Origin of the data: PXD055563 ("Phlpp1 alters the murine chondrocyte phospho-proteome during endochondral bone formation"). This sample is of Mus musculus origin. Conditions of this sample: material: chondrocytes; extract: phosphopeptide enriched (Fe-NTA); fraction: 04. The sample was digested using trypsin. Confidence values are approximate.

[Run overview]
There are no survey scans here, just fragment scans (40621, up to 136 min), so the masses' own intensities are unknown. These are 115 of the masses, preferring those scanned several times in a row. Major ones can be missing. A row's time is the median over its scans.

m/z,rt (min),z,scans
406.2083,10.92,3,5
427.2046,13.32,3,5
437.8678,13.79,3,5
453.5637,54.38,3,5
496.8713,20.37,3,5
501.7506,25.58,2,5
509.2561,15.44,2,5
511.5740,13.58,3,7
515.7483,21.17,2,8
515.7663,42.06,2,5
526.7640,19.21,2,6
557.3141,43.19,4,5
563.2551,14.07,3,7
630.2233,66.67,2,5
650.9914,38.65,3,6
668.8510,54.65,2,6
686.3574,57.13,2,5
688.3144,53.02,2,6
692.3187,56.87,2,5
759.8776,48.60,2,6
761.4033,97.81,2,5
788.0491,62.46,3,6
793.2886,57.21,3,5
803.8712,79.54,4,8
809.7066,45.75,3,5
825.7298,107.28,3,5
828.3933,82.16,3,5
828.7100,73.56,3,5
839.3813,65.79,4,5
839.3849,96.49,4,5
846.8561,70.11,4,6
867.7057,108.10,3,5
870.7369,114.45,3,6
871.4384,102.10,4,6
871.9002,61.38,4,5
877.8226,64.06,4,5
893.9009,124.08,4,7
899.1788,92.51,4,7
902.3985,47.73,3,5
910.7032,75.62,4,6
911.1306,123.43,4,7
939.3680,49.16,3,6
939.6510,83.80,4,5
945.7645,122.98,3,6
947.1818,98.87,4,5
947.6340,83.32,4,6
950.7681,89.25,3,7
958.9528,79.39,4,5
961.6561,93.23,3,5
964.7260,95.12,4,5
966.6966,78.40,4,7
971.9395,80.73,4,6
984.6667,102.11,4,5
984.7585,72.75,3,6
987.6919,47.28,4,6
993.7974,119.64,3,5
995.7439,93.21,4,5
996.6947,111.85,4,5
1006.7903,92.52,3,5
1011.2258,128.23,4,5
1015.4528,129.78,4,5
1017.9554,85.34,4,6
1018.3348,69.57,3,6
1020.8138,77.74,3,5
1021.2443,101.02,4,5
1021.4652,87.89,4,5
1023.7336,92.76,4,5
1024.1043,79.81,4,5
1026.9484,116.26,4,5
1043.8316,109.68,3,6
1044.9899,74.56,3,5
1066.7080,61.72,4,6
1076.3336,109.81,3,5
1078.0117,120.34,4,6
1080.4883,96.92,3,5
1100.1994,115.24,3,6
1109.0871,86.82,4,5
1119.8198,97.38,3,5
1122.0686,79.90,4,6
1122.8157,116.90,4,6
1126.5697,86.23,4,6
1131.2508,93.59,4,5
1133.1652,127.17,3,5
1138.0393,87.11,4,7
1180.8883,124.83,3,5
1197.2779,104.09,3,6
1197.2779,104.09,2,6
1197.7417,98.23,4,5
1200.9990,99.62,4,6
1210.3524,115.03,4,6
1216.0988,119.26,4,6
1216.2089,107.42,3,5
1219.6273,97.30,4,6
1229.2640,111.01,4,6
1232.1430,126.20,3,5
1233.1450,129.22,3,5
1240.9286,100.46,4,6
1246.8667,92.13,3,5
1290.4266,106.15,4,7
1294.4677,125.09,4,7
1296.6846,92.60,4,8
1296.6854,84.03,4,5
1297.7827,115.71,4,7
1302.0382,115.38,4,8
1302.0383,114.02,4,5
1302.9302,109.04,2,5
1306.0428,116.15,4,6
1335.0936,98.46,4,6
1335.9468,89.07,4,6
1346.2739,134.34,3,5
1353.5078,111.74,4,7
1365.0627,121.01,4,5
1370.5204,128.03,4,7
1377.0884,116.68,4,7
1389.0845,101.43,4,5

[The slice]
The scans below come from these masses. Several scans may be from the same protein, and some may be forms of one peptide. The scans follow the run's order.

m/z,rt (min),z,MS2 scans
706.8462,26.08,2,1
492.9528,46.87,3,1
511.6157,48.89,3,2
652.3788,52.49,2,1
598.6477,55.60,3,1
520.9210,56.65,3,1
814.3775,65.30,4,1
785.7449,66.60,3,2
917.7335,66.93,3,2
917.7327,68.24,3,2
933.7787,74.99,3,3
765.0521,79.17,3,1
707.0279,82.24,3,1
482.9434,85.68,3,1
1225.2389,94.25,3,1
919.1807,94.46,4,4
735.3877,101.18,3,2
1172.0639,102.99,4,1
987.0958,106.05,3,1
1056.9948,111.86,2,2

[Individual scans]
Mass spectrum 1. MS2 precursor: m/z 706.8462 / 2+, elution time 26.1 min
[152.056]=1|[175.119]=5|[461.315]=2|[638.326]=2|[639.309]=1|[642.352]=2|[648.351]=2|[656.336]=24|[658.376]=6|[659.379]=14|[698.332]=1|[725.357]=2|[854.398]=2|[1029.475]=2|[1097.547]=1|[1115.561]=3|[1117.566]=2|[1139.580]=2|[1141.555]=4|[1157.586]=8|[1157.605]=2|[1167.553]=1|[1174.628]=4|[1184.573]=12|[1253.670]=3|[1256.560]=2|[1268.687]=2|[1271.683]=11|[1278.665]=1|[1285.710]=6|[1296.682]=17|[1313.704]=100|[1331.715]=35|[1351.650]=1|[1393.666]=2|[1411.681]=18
Fragment assignments: 656.336 [y6], 659.379 [b3-H3PO4], 175.119 [y1], 854.398 [b4], 461.315 [b1], 638.326 [y6-H2O], 725.357 [y7-H3PO4], 639.309 [y6-NH3], 698.332 [precursor-NH3++]
Putative peptide: (tmtpro)-RES(ph)PPSAER
Match confidence: high
Not ruled out: none in contention

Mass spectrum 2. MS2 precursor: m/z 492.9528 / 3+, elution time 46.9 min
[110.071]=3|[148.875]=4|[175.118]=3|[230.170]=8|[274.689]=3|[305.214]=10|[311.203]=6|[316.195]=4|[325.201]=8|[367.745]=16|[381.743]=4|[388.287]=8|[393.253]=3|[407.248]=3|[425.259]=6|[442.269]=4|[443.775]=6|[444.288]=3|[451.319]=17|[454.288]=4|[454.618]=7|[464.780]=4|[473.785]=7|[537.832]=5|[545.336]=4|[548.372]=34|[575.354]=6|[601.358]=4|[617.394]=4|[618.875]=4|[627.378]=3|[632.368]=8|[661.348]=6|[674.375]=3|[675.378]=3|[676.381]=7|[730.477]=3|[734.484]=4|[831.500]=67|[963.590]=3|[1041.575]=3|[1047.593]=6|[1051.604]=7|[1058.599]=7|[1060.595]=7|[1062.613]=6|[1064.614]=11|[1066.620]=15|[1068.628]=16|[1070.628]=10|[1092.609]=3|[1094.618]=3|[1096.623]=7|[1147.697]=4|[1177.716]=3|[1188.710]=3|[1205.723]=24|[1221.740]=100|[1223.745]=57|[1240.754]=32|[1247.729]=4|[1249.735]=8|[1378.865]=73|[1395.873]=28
Fragment assignments: 831.500 [b5-H3PO4], 548.372 [y2], 451.319 [y1], 305.214 [intact tag], 632.368 [b3-NH3], 325.201 [b3++], 617.394 [y3-H3PO4], 464.780 [b6-H3PO4++], 381.743 [b4++], 316.195 [b3-H2O++], 545.336 [b2-NH3], 274.689 [y2++], 730.477 [y4-H3PO4]
Putative peptide: (tmtpro)-RTSIS(ph)PK(tmtpro)
Match confidence: high
Not ruled out: none in contention

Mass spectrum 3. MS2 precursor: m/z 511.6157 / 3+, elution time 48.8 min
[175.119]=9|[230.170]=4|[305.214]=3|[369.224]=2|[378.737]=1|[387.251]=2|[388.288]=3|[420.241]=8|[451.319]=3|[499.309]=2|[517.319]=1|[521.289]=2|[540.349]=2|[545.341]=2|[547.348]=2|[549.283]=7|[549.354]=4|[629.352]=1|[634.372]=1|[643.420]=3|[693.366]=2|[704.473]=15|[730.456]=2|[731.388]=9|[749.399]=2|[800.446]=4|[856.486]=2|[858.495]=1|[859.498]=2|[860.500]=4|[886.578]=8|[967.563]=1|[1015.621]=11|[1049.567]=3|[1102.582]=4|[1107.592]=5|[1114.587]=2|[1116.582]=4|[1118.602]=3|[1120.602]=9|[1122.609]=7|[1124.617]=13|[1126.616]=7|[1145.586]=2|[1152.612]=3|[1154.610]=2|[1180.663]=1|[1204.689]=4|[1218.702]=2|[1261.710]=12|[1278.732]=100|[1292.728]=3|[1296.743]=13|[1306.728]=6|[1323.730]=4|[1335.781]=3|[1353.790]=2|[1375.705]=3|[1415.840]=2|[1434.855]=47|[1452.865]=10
Fragment assignments: 704.473 [y3], 1015.621 [y6-H3PO4], 731.388 [b4-H3PO4], 175.119 [y1], 420.241 [b1], 886.578 [y5-H3PO4], 549.283 [b2], 305.214 [intact tag], 521.289 [a2], 387.251 [y4-H3PO4++], 634.372 [a3]
Putative peptide: (tmtpro)-DELS(ph)PK(tmtpro)R
Match confidence: high
Not ruled out: none in contention

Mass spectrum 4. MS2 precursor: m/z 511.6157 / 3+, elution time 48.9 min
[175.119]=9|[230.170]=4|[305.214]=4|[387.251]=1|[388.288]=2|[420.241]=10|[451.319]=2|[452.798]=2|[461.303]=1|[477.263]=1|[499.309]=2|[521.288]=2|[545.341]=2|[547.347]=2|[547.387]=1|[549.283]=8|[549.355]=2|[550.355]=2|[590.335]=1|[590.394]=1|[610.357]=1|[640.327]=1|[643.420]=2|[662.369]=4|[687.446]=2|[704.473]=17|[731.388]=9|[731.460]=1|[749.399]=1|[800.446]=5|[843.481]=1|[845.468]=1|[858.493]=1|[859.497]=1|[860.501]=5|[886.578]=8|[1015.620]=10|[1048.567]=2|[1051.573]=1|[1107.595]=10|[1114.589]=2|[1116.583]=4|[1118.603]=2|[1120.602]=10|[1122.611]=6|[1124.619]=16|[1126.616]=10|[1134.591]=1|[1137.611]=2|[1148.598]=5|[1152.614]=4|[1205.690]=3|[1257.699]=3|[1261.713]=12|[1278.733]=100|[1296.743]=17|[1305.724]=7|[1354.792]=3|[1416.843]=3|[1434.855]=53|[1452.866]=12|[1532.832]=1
Same precursor as scan 3 and at about the same time. Shared peaks include scan 3's b1, b2, y1 and y3.
Fragment assignments: 704.473 [y3], 420.241 [b1], 1015.620 [y6-H3PO4], 175.119 [y1], 731.388 [b4-H3PO4], 886.578 [y5-H3PO4], 549.283 [b2], 305.214 [intact tag], 662.369 [b3], 687.446 [y3-NH3], 521.288 [a2], 1532.832 [precursor], 387.251 [y4-H3PO4++], 590.394 [y2-NH3]
Putative peptide: (tmtpro)-DELS(ph)PK(tmtpro)R
Match confidence: high
Not ruled out: none in contention

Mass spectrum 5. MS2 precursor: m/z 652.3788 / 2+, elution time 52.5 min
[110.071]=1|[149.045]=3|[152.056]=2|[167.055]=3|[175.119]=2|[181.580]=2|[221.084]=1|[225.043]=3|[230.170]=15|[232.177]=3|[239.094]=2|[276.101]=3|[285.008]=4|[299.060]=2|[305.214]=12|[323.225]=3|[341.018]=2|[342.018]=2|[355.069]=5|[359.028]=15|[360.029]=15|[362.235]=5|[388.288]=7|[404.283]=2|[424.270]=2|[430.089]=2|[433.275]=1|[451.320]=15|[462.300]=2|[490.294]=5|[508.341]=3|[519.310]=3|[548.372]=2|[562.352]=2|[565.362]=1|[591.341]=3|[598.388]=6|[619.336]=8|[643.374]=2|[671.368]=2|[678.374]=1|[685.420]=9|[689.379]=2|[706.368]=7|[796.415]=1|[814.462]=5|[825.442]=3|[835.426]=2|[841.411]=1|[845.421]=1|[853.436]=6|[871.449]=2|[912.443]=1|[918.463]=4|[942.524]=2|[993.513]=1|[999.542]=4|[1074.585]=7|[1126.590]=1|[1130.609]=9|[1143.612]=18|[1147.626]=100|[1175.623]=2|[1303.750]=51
Fragment assignments: 1303.750 [precursor], 451.320 [y1], 305.214 [intact tag], 853.436 [b6], 362.235 [b1], 814.462 [y4], 490.294 [b3], 825.442 [a6], 462.300 [a3], 835.426 [b6-H2O], 942.524 [y6], 643.374 [precursor-H2O++], 562.352 [y2-H2O]
Putative peptide: (tmtpro)-GGAYAEK(tmtpro)
Match confidence: very low
Not ruled out: (tmtpro)-GGYAAEK(tmtpro) [very low]
These differ by one swap of neighbours.

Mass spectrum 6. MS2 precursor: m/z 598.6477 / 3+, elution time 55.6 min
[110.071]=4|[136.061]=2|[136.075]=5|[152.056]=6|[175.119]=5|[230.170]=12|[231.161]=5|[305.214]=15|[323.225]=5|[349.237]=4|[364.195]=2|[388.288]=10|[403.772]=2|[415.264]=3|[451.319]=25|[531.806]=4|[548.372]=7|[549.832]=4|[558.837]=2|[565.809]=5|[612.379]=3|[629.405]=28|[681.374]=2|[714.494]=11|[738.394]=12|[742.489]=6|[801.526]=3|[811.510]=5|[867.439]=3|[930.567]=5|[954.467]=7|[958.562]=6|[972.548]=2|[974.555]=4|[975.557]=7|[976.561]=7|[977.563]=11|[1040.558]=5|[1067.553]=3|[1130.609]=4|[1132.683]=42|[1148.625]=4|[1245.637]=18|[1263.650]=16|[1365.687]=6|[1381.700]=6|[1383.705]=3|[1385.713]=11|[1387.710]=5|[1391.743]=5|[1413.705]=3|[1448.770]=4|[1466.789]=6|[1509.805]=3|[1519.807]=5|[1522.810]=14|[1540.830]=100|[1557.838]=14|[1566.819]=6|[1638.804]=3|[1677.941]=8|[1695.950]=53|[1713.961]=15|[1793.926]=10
Fragment assignments: 629.405 [b3-H3PO4], 451.319 [y1], 1245.637 [b9-H3PO4], 305.214 [intact tag], 738.394 [y4], 1793.926 [precursor], 954.467 [y6], 742.489 [b4-H3PO4], 958.562 [b6-H3PO4], 565.809 [b8-H3PO4++], 231.161 [b1++], 1130.609 [b8-H3PO4], 1067.553 [y7], 415.264 [b5-H3PO4++], 867.439 [y5], 681.374 [y3], 364.195 [b3++]
Putative peptide: (tmtpro)-RVS(ph)ISEGDDK(tmtpro)
Match confidence: high
Not ruled out: none in contention

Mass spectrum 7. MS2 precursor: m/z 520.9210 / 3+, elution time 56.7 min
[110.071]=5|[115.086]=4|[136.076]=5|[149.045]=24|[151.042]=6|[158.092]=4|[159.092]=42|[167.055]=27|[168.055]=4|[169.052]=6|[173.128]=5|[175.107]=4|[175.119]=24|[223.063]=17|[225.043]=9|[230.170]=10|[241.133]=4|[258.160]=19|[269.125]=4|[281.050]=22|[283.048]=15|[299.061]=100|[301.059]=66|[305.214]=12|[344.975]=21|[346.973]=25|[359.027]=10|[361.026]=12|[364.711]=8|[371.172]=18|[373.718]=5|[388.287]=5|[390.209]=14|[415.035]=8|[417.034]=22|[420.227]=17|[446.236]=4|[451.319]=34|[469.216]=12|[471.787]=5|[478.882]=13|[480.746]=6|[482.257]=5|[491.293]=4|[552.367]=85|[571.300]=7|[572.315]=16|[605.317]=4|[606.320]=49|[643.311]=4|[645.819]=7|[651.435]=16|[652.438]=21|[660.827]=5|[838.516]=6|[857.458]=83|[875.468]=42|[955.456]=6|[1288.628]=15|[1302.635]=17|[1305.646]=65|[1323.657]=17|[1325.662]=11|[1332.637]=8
Fragment assignments: 857.458 [y7-H3PO4], 606.320 [b2], 159.092 [W immonium], 175.119 [y1], 572.315 [y5-H3PO4], 390.209 [y3], 469.216 [y7-H2O++], 305.214 [intact tag], 364.711 [y6-H3PO4++], 480.746 [b5-H3PO4++], 158.092 [y1-NH3], 446.236 [b4++], 491.293 [b1]
Putative peptide: (tmtpro)-WDERS(ph)LSQR
Match confidence: high
Not ruled out: none in contention

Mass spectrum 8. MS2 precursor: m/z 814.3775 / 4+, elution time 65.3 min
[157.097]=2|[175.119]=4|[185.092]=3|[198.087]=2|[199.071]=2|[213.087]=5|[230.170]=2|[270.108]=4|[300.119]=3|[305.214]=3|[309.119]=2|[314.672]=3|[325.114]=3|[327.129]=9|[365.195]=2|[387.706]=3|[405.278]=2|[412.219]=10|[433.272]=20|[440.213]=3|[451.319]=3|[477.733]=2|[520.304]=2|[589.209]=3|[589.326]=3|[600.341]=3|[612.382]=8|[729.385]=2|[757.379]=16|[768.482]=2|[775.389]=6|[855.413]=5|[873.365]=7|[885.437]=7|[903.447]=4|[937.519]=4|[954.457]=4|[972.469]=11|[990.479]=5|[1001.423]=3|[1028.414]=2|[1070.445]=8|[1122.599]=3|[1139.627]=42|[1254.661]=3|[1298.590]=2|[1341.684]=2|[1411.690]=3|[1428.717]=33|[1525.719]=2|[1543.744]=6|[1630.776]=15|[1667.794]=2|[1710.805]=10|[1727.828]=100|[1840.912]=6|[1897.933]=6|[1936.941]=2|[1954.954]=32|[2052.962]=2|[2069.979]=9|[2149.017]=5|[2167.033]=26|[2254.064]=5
Fragment assignments: 1727.828 [y16], 1139.627 [y10], 1428.717 [y13], 1954.954 [y19], 2167.033 [y21], 433.272 [b1], 1630.776 [y15], 1710.805 [y16-NH3], 2069.979 [y20], 327.129 [int PDGG], 612.382 [y5], 1070.445 [b7-H2O], 873.365 [b5], 775.389 [b5-H3PO4], 1543.744 [y14], 1897.933 [y18], 1840.912 [y17], 990.479 [b7-H3PO4], 2254.064 [y22], 213.087 [int PD], 2149.017 [y21-H2O], 855.413 [y16-H2O++], 903.447 [b6-H3PO4], 175.119 [y1], 270.108 [int PDG], 937.519 [y8-NH3], 1254.661 [y11], 305.214 [intact tag], 1411.690 [y13-NH3], 589.326 [b3-H3PO4], 185.092 [int SP], 1001.423 [b6], 589.209 [int PSDSSD], 1122.599 [y10-NH3], 300.119 [int SPD], 440.213 [int PDGGL], 1936.941 [y19-H2O], 1525.719 [y14-H2O], 768.482 [y6], 1341.684 [y12], 520.304 [b2], 405.278 [a1], 2052.962 [y20-NH3], 157.097 [int SP-CO]
Putative peptide: (tmtpro)-QSS(ph)GEQSPDGGLPSDSSDGQGERPLNLR
Match confidence: fairly high
Not ruled out: none in contention

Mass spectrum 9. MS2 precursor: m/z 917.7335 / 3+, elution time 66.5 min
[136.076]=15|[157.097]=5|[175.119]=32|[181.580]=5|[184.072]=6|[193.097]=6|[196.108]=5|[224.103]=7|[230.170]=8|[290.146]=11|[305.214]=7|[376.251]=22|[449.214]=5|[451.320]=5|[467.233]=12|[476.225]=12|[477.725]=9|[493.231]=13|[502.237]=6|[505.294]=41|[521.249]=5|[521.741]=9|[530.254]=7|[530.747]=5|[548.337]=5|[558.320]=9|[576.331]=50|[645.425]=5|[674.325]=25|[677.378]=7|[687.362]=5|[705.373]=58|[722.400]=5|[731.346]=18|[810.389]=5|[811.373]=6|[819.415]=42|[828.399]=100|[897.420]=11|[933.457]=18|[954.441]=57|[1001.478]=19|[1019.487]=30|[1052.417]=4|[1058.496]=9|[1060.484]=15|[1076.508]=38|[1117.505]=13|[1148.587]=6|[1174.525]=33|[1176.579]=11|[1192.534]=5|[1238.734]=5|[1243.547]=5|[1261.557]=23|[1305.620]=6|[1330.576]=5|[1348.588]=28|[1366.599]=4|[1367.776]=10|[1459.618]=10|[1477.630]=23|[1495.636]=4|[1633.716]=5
Fragment assignments: 828.399 [y7], 705.373 [b4], 954.441 [y9-H3PO4], 576.331 [b3], 819.415 [b5], 505.294 [b2], 1174.525 [y11-H3PO4], 175.119 [y1], 1348.588 [y13-H3PO4], 674.325 [y5], 1477.630 [y14-H3PO4], 1261.557 [y12-H3PO4], 376.251 [b1], 731.346 [y6], 933.457 [b6], 136.076 [Y immonium], 1060.484 [b8-NH3], 1117.505 [y10-H3PO4], 476.225 [y3], 290.146 [y2], 897.420 [y8-H3PO4], 1176.579 [b9], 477.725 [y9-H3PO4++], 558.320 [b3-H2O], 305.214 [intact tag], 677.378 [a4], 1148.587 [a9], 1305.620 [b10], 811.373 [y7-NH3], 1633.716 [y16-H3PO4], 449.214 [y8-H3PO4++], 810.389 [y7-H2O], 157.097 [int GV], 548.337 [a3], 687.362 [b4-H2O], 1052.417 [y9]
Putative peptide: (tmtpro)-AEAENNSGVESSGYGS(ph)PGPTWDR
Match confidence: high
Not ruled out: none in contention

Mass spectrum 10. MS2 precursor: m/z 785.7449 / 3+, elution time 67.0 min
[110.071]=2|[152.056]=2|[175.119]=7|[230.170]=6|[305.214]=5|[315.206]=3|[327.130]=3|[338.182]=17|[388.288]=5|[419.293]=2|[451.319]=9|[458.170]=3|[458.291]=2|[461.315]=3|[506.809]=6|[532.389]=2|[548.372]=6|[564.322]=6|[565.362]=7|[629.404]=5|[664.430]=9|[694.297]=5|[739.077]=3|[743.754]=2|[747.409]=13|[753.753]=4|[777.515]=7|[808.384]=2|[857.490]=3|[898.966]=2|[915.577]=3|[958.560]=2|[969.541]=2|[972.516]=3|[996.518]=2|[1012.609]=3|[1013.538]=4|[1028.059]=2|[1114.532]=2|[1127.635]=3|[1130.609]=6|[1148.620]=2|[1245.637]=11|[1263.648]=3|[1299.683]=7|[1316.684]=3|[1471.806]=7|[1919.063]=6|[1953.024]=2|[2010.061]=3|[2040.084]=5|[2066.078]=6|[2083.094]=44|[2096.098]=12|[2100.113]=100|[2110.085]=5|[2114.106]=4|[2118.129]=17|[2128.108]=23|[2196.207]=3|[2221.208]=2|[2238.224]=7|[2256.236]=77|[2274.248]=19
Fragment assignments: 338.182 [y2], 1245.637 [b9-H3PO4], 1299.683 [y8], 175.119 [y1], 506.809 [y5++], 564.322 [y6++], 1130.609 [b8-H3PO4], 305.214 [intact tag], 629.404 [b3-H3PO4], 461.315 [b1], 1012.609 [y5], 1127.635 [y6], 315.206 [b3-H3PO4++], 958.560 [b6-H3PO4], 532.389 [a2], 898.966 [y13-H3PO4++]
Putative peptide: (tmtpro)-RVS(ph)ISEGDDK(tmtpro)IEYR
Match confidence: fairly high
Not ruled out: none in contention

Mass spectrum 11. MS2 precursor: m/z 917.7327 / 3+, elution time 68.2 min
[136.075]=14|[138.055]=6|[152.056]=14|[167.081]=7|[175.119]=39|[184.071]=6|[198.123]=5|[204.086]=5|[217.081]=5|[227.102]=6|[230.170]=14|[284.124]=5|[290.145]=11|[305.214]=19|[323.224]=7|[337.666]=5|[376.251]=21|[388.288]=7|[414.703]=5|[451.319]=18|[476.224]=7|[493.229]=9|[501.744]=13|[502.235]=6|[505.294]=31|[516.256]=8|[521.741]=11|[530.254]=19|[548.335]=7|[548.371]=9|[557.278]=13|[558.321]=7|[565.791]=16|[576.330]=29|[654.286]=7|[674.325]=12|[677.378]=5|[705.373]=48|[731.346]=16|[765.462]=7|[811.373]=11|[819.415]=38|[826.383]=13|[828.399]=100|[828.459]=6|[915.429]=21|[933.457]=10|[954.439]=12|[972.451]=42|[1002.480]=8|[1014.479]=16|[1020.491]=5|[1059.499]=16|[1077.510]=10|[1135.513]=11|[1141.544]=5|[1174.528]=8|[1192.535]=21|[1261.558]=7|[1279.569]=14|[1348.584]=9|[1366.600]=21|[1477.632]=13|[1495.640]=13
Same precursor as scan 9, but 2 min later. A modification may sit on another residue here, which would move the fragments between the two sites. The peaks in common include scan 9's b5, b6, y1, y2, y3, y5, y6 and y7.
Fragment assignments: 828.399 [y7], 705.373 [b4], 972.451 [y9], 175.119 [y1], 819.415 [b5], 505.294 [b2], 576.330 [b3], 1366.600 [y13], 915.429 [y8], 376.251 [b1], 1192.535 [y11], 305.214 [intact tag], 731.346 [y6], 1059.499 [b8-H3PO4], 1279.569 [y12], 136.075 [Y immonium], 1477.632 [y14-H2O], 1495.640 [y14], 674.325 [y5], 954.439 [y9-H2O], 290.145 [y2], 811.373 [y7-NH3], 1135.513 [y10], 933.457 [b6], 1348.584 [y13-H2O], 1002.480 [b7-H3PO4], 1174.528 [y11-H2O], 654.286 [int PGPTWD], 548.335 [a3], 1261.558 [y12-H2O], 476.224 [y3], 558.321 [b3-H2O], 337.666 [y5++], 677.378 [a4], 414.703 [y7++], 217.081 [int ES]
Putative peptide: (tmtpro)-AEAENNS(ph)GVESSGYGSPGPTWDR
Match confidence: high
Not ruled out: none in contention

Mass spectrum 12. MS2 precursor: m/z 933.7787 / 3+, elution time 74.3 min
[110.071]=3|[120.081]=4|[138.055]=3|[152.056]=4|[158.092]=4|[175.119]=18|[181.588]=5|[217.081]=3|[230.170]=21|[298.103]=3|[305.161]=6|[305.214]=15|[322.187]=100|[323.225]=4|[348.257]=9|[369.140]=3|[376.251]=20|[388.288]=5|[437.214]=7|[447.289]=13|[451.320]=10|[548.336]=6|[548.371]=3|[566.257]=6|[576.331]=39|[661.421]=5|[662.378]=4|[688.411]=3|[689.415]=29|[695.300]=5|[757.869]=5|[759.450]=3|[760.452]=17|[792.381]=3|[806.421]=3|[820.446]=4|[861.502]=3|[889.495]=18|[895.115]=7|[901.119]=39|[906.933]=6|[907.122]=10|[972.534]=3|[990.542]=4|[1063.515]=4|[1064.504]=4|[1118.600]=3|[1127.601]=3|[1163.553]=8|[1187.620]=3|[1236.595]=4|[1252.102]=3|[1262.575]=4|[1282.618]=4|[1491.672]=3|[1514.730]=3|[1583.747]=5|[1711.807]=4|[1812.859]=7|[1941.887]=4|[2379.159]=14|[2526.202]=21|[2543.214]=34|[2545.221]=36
Fragment assignments: 322.187 [y2], 901.119 [precursor-H3PO4+++], 576.331 [b3], 689.415 [b4], 376.251 [b1], 889.495 [b6], 175.119 [y1], 760.452 [b5], 305.214 [intact tag], 447.289 [b2], 348.257 [a1], 1163.553 [y17-H3PO4++], 437.214 [y3], 1812.859 [y12-H3PO4], 548.336 [a3], 906.933 [y12-H3PO4++], 305.161 [y2-NH3], 566.257 [y4], 695.300 [y5], 1583.747 [y10-H3PO4], 757.869 [y9++], 661.421 [a4], 1063.515 [y15-H3PO4++], 1941.887 [y13-H3PO4], 990.542 [b7], 1711.807 [y11-H3PO4], 120.081 [F immonium], 158.092 [y1-NH3], 861.502 [a6], 1118.600 [b8], 792.381 [y10-H3PO4++], 972.534 [b7-H2O], 806.421 [int K(tmtpro)EED], 1187.620 [b9-H3PO4], 1127.601 [y6], 1514.730 [y9]
Putative peptide: (tmtpro)-AAELAETQS(ph)EEEK(tmtpro)EEDFR
Match confidence: high
Not ruled out: none in contention

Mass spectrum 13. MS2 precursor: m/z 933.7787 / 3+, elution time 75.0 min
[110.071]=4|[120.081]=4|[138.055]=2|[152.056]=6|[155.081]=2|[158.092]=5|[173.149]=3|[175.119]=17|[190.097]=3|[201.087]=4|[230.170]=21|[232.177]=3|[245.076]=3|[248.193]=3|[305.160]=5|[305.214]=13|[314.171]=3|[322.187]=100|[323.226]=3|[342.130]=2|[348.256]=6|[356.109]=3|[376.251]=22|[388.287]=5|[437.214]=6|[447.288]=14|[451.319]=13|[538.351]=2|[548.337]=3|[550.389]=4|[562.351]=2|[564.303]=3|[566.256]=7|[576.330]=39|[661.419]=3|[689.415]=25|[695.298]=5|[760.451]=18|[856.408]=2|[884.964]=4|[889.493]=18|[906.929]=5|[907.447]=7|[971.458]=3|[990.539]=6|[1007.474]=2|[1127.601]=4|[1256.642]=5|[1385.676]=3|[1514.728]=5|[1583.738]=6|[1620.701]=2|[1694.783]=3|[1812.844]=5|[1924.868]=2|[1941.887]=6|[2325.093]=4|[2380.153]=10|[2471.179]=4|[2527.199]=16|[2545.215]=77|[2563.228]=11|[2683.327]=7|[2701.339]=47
Same precursor as scan 12. Shared peaks include that scan's b7, y1, y2, y3, y4, y5, y6 and y9.
Fragment assignments: 322.187 [y2], 576.330 [b3], 689.415 [b4], 376.251 [b1], 760.451 [b5], 889.493 [b6], 175.119 [y1], 447.288 [b2], 305.214 [intact tag], 2380.153 [b16-H3PO4], 566.256 [y4], 437.214 [y3], 1583.738 [y10-H3PO4], 990.539 [b7], 348.256 [a1], 1941.887 [y13-H3PO4], 158.092 [y1-NH3], 305.160 [y2-NH3], 1256.642 [y7], 1812.844 [y12-H3PO4], 1514.728 [y9], 906.929 [y12-H3PO4++], 695.298 [y5], 120.081 [F immonium], 201.087 [int AE], 1127.601 [y6], 548.337 [a3], 661.419 [a4], 314.171 [int AEL], 971.458 [y13-H3PO4++], 1385.676 [y8], 564.303 [y6++], 245.076 [int ED], 856.408 [y11-H3PO4++], 562.351 [int EK(tmtpro)]
Putative peptide: (tmtpro)-AAELAETQS(ph)EEEK(tmtpro)EEDFR
Match confidence: high
Not ruled out: none in contention

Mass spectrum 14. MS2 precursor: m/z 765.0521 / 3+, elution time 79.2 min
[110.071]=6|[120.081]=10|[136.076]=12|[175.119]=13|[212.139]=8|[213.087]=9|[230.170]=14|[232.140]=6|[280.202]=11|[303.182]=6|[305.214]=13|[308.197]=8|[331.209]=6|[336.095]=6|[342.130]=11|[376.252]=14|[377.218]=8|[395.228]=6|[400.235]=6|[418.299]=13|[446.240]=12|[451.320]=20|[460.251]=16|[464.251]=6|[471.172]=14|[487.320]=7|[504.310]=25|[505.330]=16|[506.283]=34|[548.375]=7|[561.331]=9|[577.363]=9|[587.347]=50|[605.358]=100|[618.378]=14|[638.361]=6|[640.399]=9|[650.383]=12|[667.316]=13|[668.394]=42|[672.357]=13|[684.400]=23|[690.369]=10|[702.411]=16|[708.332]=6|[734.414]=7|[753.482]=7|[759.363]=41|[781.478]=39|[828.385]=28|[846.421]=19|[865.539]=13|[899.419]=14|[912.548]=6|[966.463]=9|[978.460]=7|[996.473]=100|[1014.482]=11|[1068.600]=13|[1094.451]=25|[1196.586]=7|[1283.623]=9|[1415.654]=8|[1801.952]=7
Fragment assignments: 996.473 [y10-H3PO4], 605.358 [b3], 587.347 [b3-H2O], 759.363 [y7], 828.385 [y8-H3PO4], 1094.451 [y10], 504.310 [b2], 684.400 [b4-H2O], 702.411 [b4], 460.251 [y4], 376.252 [b1], 899.419 [y9-H3PO4], 1068.600 [b8-H2O], 175.119 [y1], 305.214 [intact tag], 1283.623 [y13-H3PO4], 577.363 [a3], 308.197 [int PPI], 1196.586 [y12-H3PO4], 395.228 [int PPIS], 912.548 [b6], 232.140 [y2], 331.209 [y3], 336.095 [int PAS(ph)]
Putative peptide: (tmtpro)-AQTPPISSLPAS(ph)PSDEVGR
Match confidence: high
Not ruled out: none in contention

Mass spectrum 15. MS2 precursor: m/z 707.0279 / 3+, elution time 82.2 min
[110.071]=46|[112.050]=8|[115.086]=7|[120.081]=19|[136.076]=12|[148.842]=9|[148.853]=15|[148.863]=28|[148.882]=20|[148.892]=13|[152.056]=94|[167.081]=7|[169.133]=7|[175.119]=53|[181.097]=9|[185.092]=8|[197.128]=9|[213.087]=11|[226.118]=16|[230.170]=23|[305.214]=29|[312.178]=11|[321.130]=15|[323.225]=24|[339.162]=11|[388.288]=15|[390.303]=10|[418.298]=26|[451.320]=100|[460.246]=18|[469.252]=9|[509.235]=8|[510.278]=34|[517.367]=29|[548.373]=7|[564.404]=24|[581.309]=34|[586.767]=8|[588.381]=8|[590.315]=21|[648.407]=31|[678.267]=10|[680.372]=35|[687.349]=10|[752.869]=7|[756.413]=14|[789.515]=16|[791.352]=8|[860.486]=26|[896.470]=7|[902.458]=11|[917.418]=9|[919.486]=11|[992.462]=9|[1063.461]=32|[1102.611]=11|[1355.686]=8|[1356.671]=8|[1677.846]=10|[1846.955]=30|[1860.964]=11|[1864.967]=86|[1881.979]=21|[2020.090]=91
Fragment assignments: 175.119 [y1], 110.071 [H immonium], 581.309 [y10-H3PO4++], 510.278 [y4], 648.407 [b3], 517.367 [b2], 305.214 [intact tag], 418.298 [b1], 860.486 [b5], 460.246 [y8-H3PO4++], 756.413 [b11-H3PO4++], 312.178 [y2], 1102.611 [b7], 919.486 [y8-H3PO4], 687.349 [y12-H3PO4++], 390.303 [a1], 509.235 [y8++], 752.869 [y13-H3PO4++]
Putative peptide: (tmtpro)-IVMPDLEPSRS(ph)PTHR
Match confidence: fairly high
Not ruled out: (tmtpro)-IVMPDLEPS(ph)RSPTHR [very low]
Localization is not certain.

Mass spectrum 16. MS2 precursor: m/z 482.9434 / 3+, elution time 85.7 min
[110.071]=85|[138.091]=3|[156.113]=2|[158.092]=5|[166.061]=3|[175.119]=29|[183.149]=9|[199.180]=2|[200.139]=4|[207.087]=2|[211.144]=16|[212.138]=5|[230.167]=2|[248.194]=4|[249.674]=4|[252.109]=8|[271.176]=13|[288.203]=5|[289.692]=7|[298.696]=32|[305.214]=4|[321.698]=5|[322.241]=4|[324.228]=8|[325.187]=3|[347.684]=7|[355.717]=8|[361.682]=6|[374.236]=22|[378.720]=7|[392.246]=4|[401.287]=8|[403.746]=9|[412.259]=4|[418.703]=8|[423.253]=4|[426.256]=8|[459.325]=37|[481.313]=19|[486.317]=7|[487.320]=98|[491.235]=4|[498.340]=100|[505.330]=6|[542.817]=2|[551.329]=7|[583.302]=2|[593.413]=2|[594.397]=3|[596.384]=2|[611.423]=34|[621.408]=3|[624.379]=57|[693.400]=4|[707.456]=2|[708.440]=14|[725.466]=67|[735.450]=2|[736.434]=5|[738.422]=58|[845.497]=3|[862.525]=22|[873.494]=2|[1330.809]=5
Fragment assignments: 498.340 [y4], 487.320 [b2-H3PO4], 110.071 [H immonium], 725.466 [y6], 738.422 [b4-H3PO4], 624.379 [b3-H3PO4], 611.423 [y5], 175.119 [y1], 862.525 [y7], 481.313 [y4-NH3], 211.144 [int LP], 708.440 [y6-NH3], 271.176 [y2-NH3], 183.149 [int LP-CO], 252.109 [int HN], 401.287 [y3], 418.703 [b4++], 426.256 [b5-H3PO4++], 324.228 [int LPL], 361.682 [b3++], 288.203 [y2], 158.092 [y1-NH3], 423.253 [y7-NH3++], 305.214 [intact tag], 249.674 [y4++], 845.497 [y7-NH3], 325.187 [int NLP], 594.397 [y5-NH3]
Putative peptide: (tmtpro)-S(ph)IHNLPLIR
Match confidence: high
Not ruled out: none in contention

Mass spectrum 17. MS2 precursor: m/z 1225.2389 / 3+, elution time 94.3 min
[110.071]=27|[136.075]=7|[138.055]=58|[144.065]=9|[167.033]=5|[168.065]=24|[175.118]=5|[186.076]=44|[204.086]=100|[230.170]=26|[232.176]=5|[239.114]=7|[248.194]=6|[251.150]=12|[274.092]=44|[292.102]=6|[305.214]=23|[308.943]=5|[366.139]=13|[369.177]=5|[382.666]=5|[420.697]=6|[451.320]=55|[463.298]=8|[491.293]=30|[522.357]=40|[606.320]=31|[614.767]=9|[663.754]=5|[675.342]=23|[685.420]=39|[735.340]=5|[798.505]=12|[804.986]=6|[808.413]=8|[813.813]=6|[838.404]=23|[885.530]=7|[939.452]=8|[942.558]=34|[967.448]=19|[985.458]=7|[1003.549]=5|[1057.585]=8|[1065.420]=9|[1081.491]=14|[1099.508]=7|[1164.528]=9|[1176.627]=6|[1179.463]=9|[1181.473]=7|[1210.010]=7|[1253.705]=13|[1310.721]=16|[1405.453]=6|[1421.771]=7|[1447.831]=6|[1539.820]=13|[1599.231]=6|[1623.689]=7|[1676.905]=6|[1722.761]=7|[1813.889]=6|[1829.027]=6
Fragment assignments: 451.320 [y1], 522.357 [y2], 685.420 [y3], 942.558 [y6], 606.320 [b2], 491.293 [b1], 110.071 [H immonium], 838.404 [b4-H3PO4], 675.342 [b3-H3PO4], 305.214 [intact tag], 967.448 [b5-H3PO4], 1310.721 [y10], 1081.491 [b6-H3PO4], 1539.820 [y12], 1253.705 [y9], 251.150 [int LH], 798.505 [y4], 1179.463 [b6], 1065.420 [b5], 463.298 [a1], 1057.585 [y7], 885.530 [y5], 1421.771 [y11-NH3], 239.114 [int HT], 136.075 [Y immonium], 1676.905 [y13], 369.177 [int GPVD]
Putative peptide: (tmtpro)-WDS(ph)YENM(ox)SADGEVLHTQGPVDGSLYAK(tmtpro)
Match confidence: high
Not ruled out: none in contention

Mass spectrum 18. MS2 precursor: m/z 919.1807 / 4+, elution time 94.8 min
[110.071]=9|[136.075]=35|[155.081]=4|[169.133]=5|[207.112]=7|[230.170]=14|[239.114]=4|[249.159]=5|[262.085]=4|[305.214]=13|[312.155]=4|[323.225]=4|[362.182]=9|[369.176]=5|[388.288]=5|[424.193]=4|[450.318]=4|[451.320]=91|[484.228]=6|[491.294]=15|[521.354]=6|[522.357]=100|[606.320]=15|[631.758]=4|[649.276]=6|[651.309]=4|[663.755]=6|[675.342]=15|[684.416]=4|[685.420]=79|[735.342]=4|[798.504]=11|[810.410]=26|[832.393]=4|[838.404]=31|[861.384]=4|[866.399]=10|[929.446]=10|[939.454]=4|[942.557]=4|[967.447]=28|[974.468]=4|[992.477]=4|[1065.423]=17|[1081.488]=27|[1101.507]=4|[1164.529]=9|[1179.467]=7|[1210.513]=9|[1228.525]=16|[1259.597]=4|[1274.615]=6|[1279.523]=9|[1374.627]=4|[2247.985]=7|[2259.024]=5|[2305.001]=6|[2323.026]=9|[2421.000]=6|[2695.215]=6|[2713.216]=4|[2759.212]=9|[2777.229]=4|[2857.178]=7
Same neutral mass as scan 17, in a different charge state. Recurring here: that scan's b2, b5, b6, y1, y2, y3, y4 and y6.
Fragment assignments: 522.357 [y2], 451.320 [y1], 685.420 [y3], 136.075 [Y immonium], 838.404 [b4-H3PO4], 967.447 [b5-H3PO4], 1081.488 [b6-H3PO4], 1065.423 [b5], 1228.525 [b7-H3PO4], 606.320 [b2], 675.342 [b3-H3PO4], 491.294 [b1], 305.214 [intact tag], 798.504 [y4], 110.071 [H immonium], 2323.026 [b18-H3PO4], 1179.467 [b6], 2421.000 [b18], 369.176 [int GPVD], 942.557 [y6], 312.155 [int PVD], 262.085 [int NM(ox)], 239.114 [int HT], 155.081 [int GP], 424.193 [int HTQG]
Putative peptide: (tmtpro)-WDS(ph)YENM(ox)SADGEVLHTQGPVDGSLYAK(tmtpro)
Match confidence: high
Not ruled out: none in contention

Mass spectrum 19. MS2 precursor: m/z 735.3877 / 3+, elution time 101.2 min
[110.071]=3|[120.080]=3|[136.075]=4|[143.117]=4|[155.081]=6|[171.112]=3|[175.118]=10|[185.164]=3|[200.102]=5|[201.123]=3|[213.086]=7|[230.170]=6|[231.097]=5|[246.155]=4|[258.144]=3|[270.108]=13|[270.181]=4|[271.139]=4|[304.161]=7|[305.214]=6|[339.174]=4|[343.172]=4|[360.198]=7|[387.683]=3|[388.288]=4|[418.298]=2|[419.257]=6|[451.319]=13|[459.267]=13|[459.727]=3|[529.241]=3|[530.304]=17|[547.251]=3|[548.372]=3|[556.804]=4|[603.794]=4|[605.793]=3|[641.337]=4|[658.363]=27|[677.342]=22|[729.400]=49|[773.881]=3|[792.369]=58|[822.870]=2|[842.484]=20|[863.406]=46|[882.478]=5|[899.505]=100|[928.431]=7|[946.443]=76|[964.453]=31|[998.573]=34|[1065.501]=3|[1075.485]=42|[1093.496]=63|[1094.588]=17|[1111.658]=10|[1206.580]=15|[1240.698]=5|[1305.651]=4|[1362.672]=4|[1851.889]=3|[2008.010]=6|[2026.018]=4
Fragment assignments: 899.505 [y9], 946.443 [b6-H2O], 1093.496 [b7], 792.369 [b4], 729.400 [y7], 863.406 [b5], 1075.485 [b7-H2O], 998.573 [y10], 964.453 [b6], 658.363 [y6], 677.342 [b3], 842.484 [y8], 530.304 [y5], 1206.580 [b8], 459.267 [y4], 175.118 [y1], 1111.658 [y11], 360.198 [y3], 213.086 [int TE-H2O], 419.257 [b1], 305.214 [intact tag], 231.097 [int TE], 882.478 [y9-NH3], 1240.698 [y12], 200.102 [int AQ], 270.181 [int LVG], 1305.651 [b9], 343.172 [y3-NH3], 641.337 [y6-NH3], 143.117 [int GL-CO], 1362.672 [b10], 246.155 [y2], 271.139 [int AQA], 171.112 [int GL], 1065.501 [a7]
Putative peptide: (tmtpro)-NEEDATELVGLAQAVNAR
Match confidence: high
Not ruled out: none in contention

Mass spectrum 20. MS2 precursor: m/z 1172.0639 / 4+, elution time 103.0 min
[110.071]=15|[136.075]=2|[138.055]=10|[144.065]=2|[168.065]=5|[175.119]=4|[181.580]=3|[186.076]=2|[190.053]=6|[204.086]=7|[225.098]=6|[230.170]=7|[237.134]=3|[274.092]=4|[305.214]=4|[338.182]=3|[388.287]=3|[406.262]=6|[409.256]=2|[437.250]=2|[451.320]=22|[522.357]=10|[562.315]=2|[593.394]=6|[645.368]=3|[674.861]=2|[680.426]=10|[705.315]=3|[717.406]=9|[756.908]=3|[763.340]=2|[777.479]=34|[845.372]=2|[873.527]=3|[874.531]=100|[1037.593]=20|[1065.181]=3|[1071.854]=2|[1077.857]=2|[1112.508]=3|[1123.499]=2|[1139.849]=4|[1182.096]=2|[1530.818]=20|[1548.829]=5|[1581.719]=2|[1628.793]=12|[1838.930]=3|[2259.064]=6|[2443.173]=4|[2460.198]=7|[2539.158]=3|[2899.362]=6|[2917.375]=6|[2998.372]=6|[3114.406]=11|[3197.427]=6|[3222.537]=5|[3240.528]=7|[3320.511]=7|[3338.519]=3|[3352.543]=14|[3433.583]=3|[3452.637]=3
Fragment assignments: 874.531 [y6], 777.479 [y5], 451.320 [y1], 1037.593 [y7], 110.071 [H immonium], 1628.793 [b13-H3PO4], 3114.406 [b27-H3PO4], 522.357 [y2], 680.426 [y4], 593.394 [y3], 225.098 [int HS], 406.262 [b1], 3222.537 [y27-NH3], 305.214 [intact tag], 1838.930 [b15-H3PO4], 338.182 [int HSL], 3338.519 [b29-H3PO4], 237.134 [int VH], 674.861 [b11-H3PO4++], 136.075 [Y immonium], 437.250 [int VHSL], 562.315 [b3-H3PO4], 845.372 [b5]
Putative peptide: (tmtpro)-TSS(ph)NASTISGRLS(ph)PIMTEQDDLGDGDVHSLVYPPSAAK(tmtpro)
Match confidence: very low
Not ruled out: (tmtpro)-TS(ph)SNASTISGRLS(ph)PIMTEQDDLGDGDVHSLVYPPSAAK(tmtpro) [very low]; (tmtpro)-TSS(ph)NASTISGRLSPIMTEQDDLGDGDVHS(ph)LVYPPSAAK(tmtpro) [very low]; (tmtpro)-TS(ph)SNASTISGRLSPIMTEQDDLGDGDVHS(ph)LVYPPSAAK(tmtpro) [very low]
Localization is not certain.

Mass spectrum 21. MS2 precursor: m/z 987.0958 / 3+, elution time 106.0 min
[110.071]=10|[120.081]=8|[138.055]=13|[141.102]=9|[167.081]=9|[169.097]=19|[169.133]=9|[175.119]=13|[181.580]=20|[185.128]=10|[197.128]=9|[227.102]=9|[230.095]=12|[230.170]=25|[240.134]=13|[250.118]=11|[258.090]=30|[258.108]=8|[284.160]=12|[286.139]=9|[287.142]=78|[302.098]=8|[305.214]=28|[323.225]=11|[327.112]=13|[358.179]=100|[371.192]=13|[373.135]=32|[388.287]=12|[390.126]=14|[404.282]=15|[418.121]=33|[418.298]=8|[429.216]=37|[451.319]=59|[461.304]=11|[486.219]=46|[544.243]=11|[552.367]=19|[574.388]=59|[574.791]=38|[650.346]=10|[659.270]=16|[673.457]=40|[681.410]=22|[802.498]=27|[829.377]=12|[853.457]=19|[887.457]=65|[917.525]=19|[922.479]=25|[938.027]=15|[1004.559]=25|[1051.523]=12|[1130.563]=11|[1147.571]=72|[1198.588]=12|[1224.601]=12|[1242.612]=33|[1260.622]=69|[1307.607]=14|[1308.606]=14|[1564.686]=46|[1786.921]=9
Fragment assignments: 358.179 [b3], 287.142 [b2], 451.319 [y1], 574.791 [y8-H3PO4++], 429.216 [b4], 418.121 [int PC(cam)C(cam)], 373.135 [int AADD], 305.214 [intact tag], 922.479 [y6-H3PO4], 681.410 [y3], 552.367 [y2], 853.457 [y5], 659.270 [b6], 1308.606 [y9-H3PO4], 240.134 [int PAA], 371.192 [int LAAD], 829.377 [b8], 1051.523 [y7-H3PO4], 544.243 [b5], 286.139 [int DIG], 258.108 [int AAD], 302.098 [int ADD]
Putative peptide: (ac)-MLAADDIGEVPAAPC(cam)C(cam)PES(ph)GDETK(tmtpro)
Match confidence: high
Not ruled out: none in contention

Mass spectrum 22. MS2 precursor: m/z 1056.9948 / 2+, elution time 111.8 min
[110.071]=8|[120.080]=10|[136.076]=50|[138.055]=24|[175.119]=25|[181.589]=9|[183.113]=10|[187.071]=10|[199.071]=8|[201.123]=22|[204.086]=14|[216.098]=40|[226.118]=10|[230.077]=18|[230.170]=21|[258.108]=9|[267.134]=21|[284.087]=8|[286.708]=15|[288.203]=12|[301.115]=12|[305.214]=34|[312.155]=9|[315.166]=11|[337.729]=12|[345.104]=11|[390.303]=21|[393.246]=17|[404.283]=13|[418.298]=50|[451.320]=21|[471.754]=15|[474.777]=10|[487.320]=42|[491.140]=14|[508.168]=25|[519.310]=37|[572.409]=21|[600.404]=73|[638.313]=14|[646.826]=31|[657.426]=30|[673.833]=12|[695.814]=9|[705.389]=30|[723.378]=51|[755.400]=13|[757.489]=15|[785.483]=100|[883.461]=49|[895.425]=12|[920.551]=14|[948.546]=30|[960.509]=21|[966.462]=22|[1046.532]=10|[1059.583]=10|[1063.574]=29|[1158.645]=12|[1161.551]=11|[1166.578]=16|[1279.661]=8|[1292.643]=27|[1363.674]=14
Fragment assignments: 785.483 [b5-H3PO4], 600.404 [b3-H3PO4], 418.298 [b1], 136.076 [Y immonium], 883.461 [b5], 487.320 [b2-H3PO4], 216.098 [int SQ], 305.214 [intact tag], 657.426 [b4-H3PO4], 948.546 [b6-H3PO4], 1063.574 [b7-H3PO4], 1292.643 [b9-H3PO4], 508.168 [int YDND], 201.123 [int VT], 267.134 [y2], 390.303 [a1], 230.077 [int DN], 1363.674 [b10-H3PO4], 755.400 [b4], 301.115 [int NDA], 1161.551 [b7], 315.166 [int SQV], 345.104 [int DND], 183.113 [int VT-H2O], 187.071 [int DA], 120.080 [F immonium], 1046.532 [b6], 258.108 [int DAA]
Putative peptide: (tmtpro)-LS(ph)IGQYDNDAASQVTF
Match confidence: high
Not ruled out: none in contention

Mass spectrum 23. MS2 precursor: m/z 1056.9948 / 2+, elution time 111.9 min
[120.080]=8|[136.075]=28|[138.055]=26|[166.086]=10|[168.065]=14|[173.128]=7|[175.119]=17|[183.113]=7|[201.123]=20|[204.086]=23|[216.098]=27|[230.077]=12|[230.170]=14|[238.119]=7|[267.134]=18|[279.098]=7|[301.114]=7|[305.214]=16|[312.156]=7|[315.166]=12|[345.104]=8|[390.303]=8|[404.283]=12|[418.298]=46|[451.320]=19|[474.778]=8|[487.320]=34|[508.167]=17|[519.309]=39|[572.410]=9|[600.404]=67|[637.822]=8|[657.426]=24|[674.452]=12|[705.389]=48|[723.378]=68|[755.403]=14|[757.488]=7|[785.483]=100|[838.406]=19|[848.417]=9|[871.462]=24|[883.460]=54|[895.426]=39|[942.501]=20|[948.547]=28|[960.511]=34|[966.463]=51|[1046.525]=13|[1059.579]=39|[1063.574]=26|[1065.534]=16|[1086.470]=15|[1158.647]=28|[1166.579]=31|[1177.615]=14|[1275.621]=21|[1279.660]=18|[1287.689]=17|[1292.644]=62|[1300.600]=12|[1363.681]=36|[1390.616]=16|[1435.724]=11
Same precursor as scan 22 and at about the same time. Shared peaks include scan 22's b1, b4, b5, b6 and y2.
Fragment assignments: 785.483 [b5-H3PO4], 600.404 [b3-H3PO4], 1292.644 [b9-H3PO4], 883.460 [b5], 418.298 [b1], 1363.681 [b10-H3PO4], 487.320 [b2-H3PO4], 948.547 [b6-H3PO4], 136.075 [Y immonium], 216.098 [int SQ], 1063.574 [b7-H3PO4], 657.426 [b4-H3PO4], 201.123 [int VT], 267.134 [y2], 508.167 [int YDND], 305.214 [intact tag], 1390.616 [b9], 755.403 [b4], 1177.615 [b8-H3PO4], 1046.525 [b6], 315.166 [int SQV], 230.077 [int DN], 166.086 [y1], 120.080 [F immonium], 390.303 [a1], 345.104 [int DND], 279.098 [int YD], 183.113 [int VT-H2O], 301.114 [int NDA], 173.128 [int VT-CO]
Putative peptide: (tmtpro)-LS(ph)IGQYDNDAASQVTF
Match confidence: high
Not ruled out: none in contention

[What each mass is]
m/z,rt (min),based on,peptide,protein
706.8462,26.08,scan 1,(tmtpro)-RES(ph)PPSAER,Tns3
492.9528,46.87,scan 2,(tmtpro)-RTSIS(ph)PK(tmtpro),Nktr
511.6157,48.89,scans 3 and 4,(tmtpro)-DELS(ph)PK(tmtpro)R,Nab1
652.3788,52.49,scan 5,(tmtpro)-GGAYAEK(tmtpro) (only a guess),-
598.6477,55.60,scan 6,(tmtpro)-RVS(ph)ISEGDDK(tmtpro),Fbl
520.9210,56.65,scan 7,(tmtpro)-WDERS(ph)LSQR,Nktr
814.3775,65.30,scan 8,(tmtpro)-QSS(ph)GEQSPDGGLPSDSSDGQGERPLNLR,Nab1
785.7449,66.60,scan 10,(tmtpro)-RVS(ph)ISEGDDK(tmtpro)IEYR,Fbl
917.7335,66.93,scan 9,(tmtpro)-AEAENNSGVESSGYGS(ph)PGPTWDR,Dhx9 (or a close relative)
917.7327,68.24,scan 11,(tmtpro)-AEAENNS(ph)GVESSGYGSPGPTWDR,Dhx9 (or a close relative)
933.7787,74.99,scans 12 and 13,(tmtpro)-AAELAETQS(ph)EEEK(tmtpro)EEDFR,Wdhd1
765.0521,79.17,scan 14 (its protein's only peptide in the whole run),(tmtpro)-AQTPPISSLPAS(ph)PSDEVGR,Herc1 (rests on one peptide)
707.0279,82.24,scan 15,(tmtpro)-IVMPDLEPSRS(ph)PTHR (site uncertain),Nktr
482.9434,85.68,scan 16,(tmtpro)-S(ph)IHNLPLIR,Wdhd1
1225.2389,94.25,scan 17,(tmtpro)-WDS(ph)YENM(ox)SADGEVLHTQGPVDGSLYAK(tmtpro),Tns3
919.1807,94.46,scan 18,(tmtpro)-WDS(ph)YENM(ox)SADGEVLHTQGPVDGSLYAK(tmtpro),Tns3
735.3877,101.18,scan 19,(tmtpro)-NEEDATELVGLAQAVNAR,Uba1
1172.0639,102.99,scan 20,(tmtpro)-TSS(ph)NASTISGRLS(ph)PIMTEQDDLGDGDVHSLVYPPSAAK(tmtpro) (only a guess),"Foxo1, if the peptide is right"
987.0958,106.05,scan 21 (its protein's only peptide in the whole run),(ac)-MLAADDIGEVPAAPC(cam)C(cam)PES(ph)GDETK(tmtpro),Rint1 (rests on one peptide)
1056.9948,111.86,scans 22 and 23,(tmtpro)-LS(ph)IGQYDNDAASQVTF,Tns3

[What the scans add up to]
- Scans 1, 17, 18, 22 and 23: 3 peptides of Tensin-3 (Tns3, Q5SSZ5). These scans cover residues 330-356, 768-783 and 932-940 of its 1440 residues.
- Scans 2, 7 and 15: 3 peptides of NK-tumor recognition protein (Nktr, P30415). These scans cover residues 397-405, 460-474 and 561-567 of its 1453 residues.
- Scans 3, 4 and 8: 2 peptides of NGFI-A-binding protein 1 (Nab1, Q61122). These scans cover residues 324-330 and 399-426 of its 486 residues.
- Scans 6 and 10: 2 peptides of rRNA 2'-O-methyltransferase fibrillarin (Fbl, P35550). These scans cover residues 128-141 of its 327 residues.
- Scans 12, 13 and 16: 2 peptides of WD repeat and HMG-box DNA-binding protein 1 (Wdhd1, P59328). These scans cover residues 400-408 and 813-830 of its 1117 residues.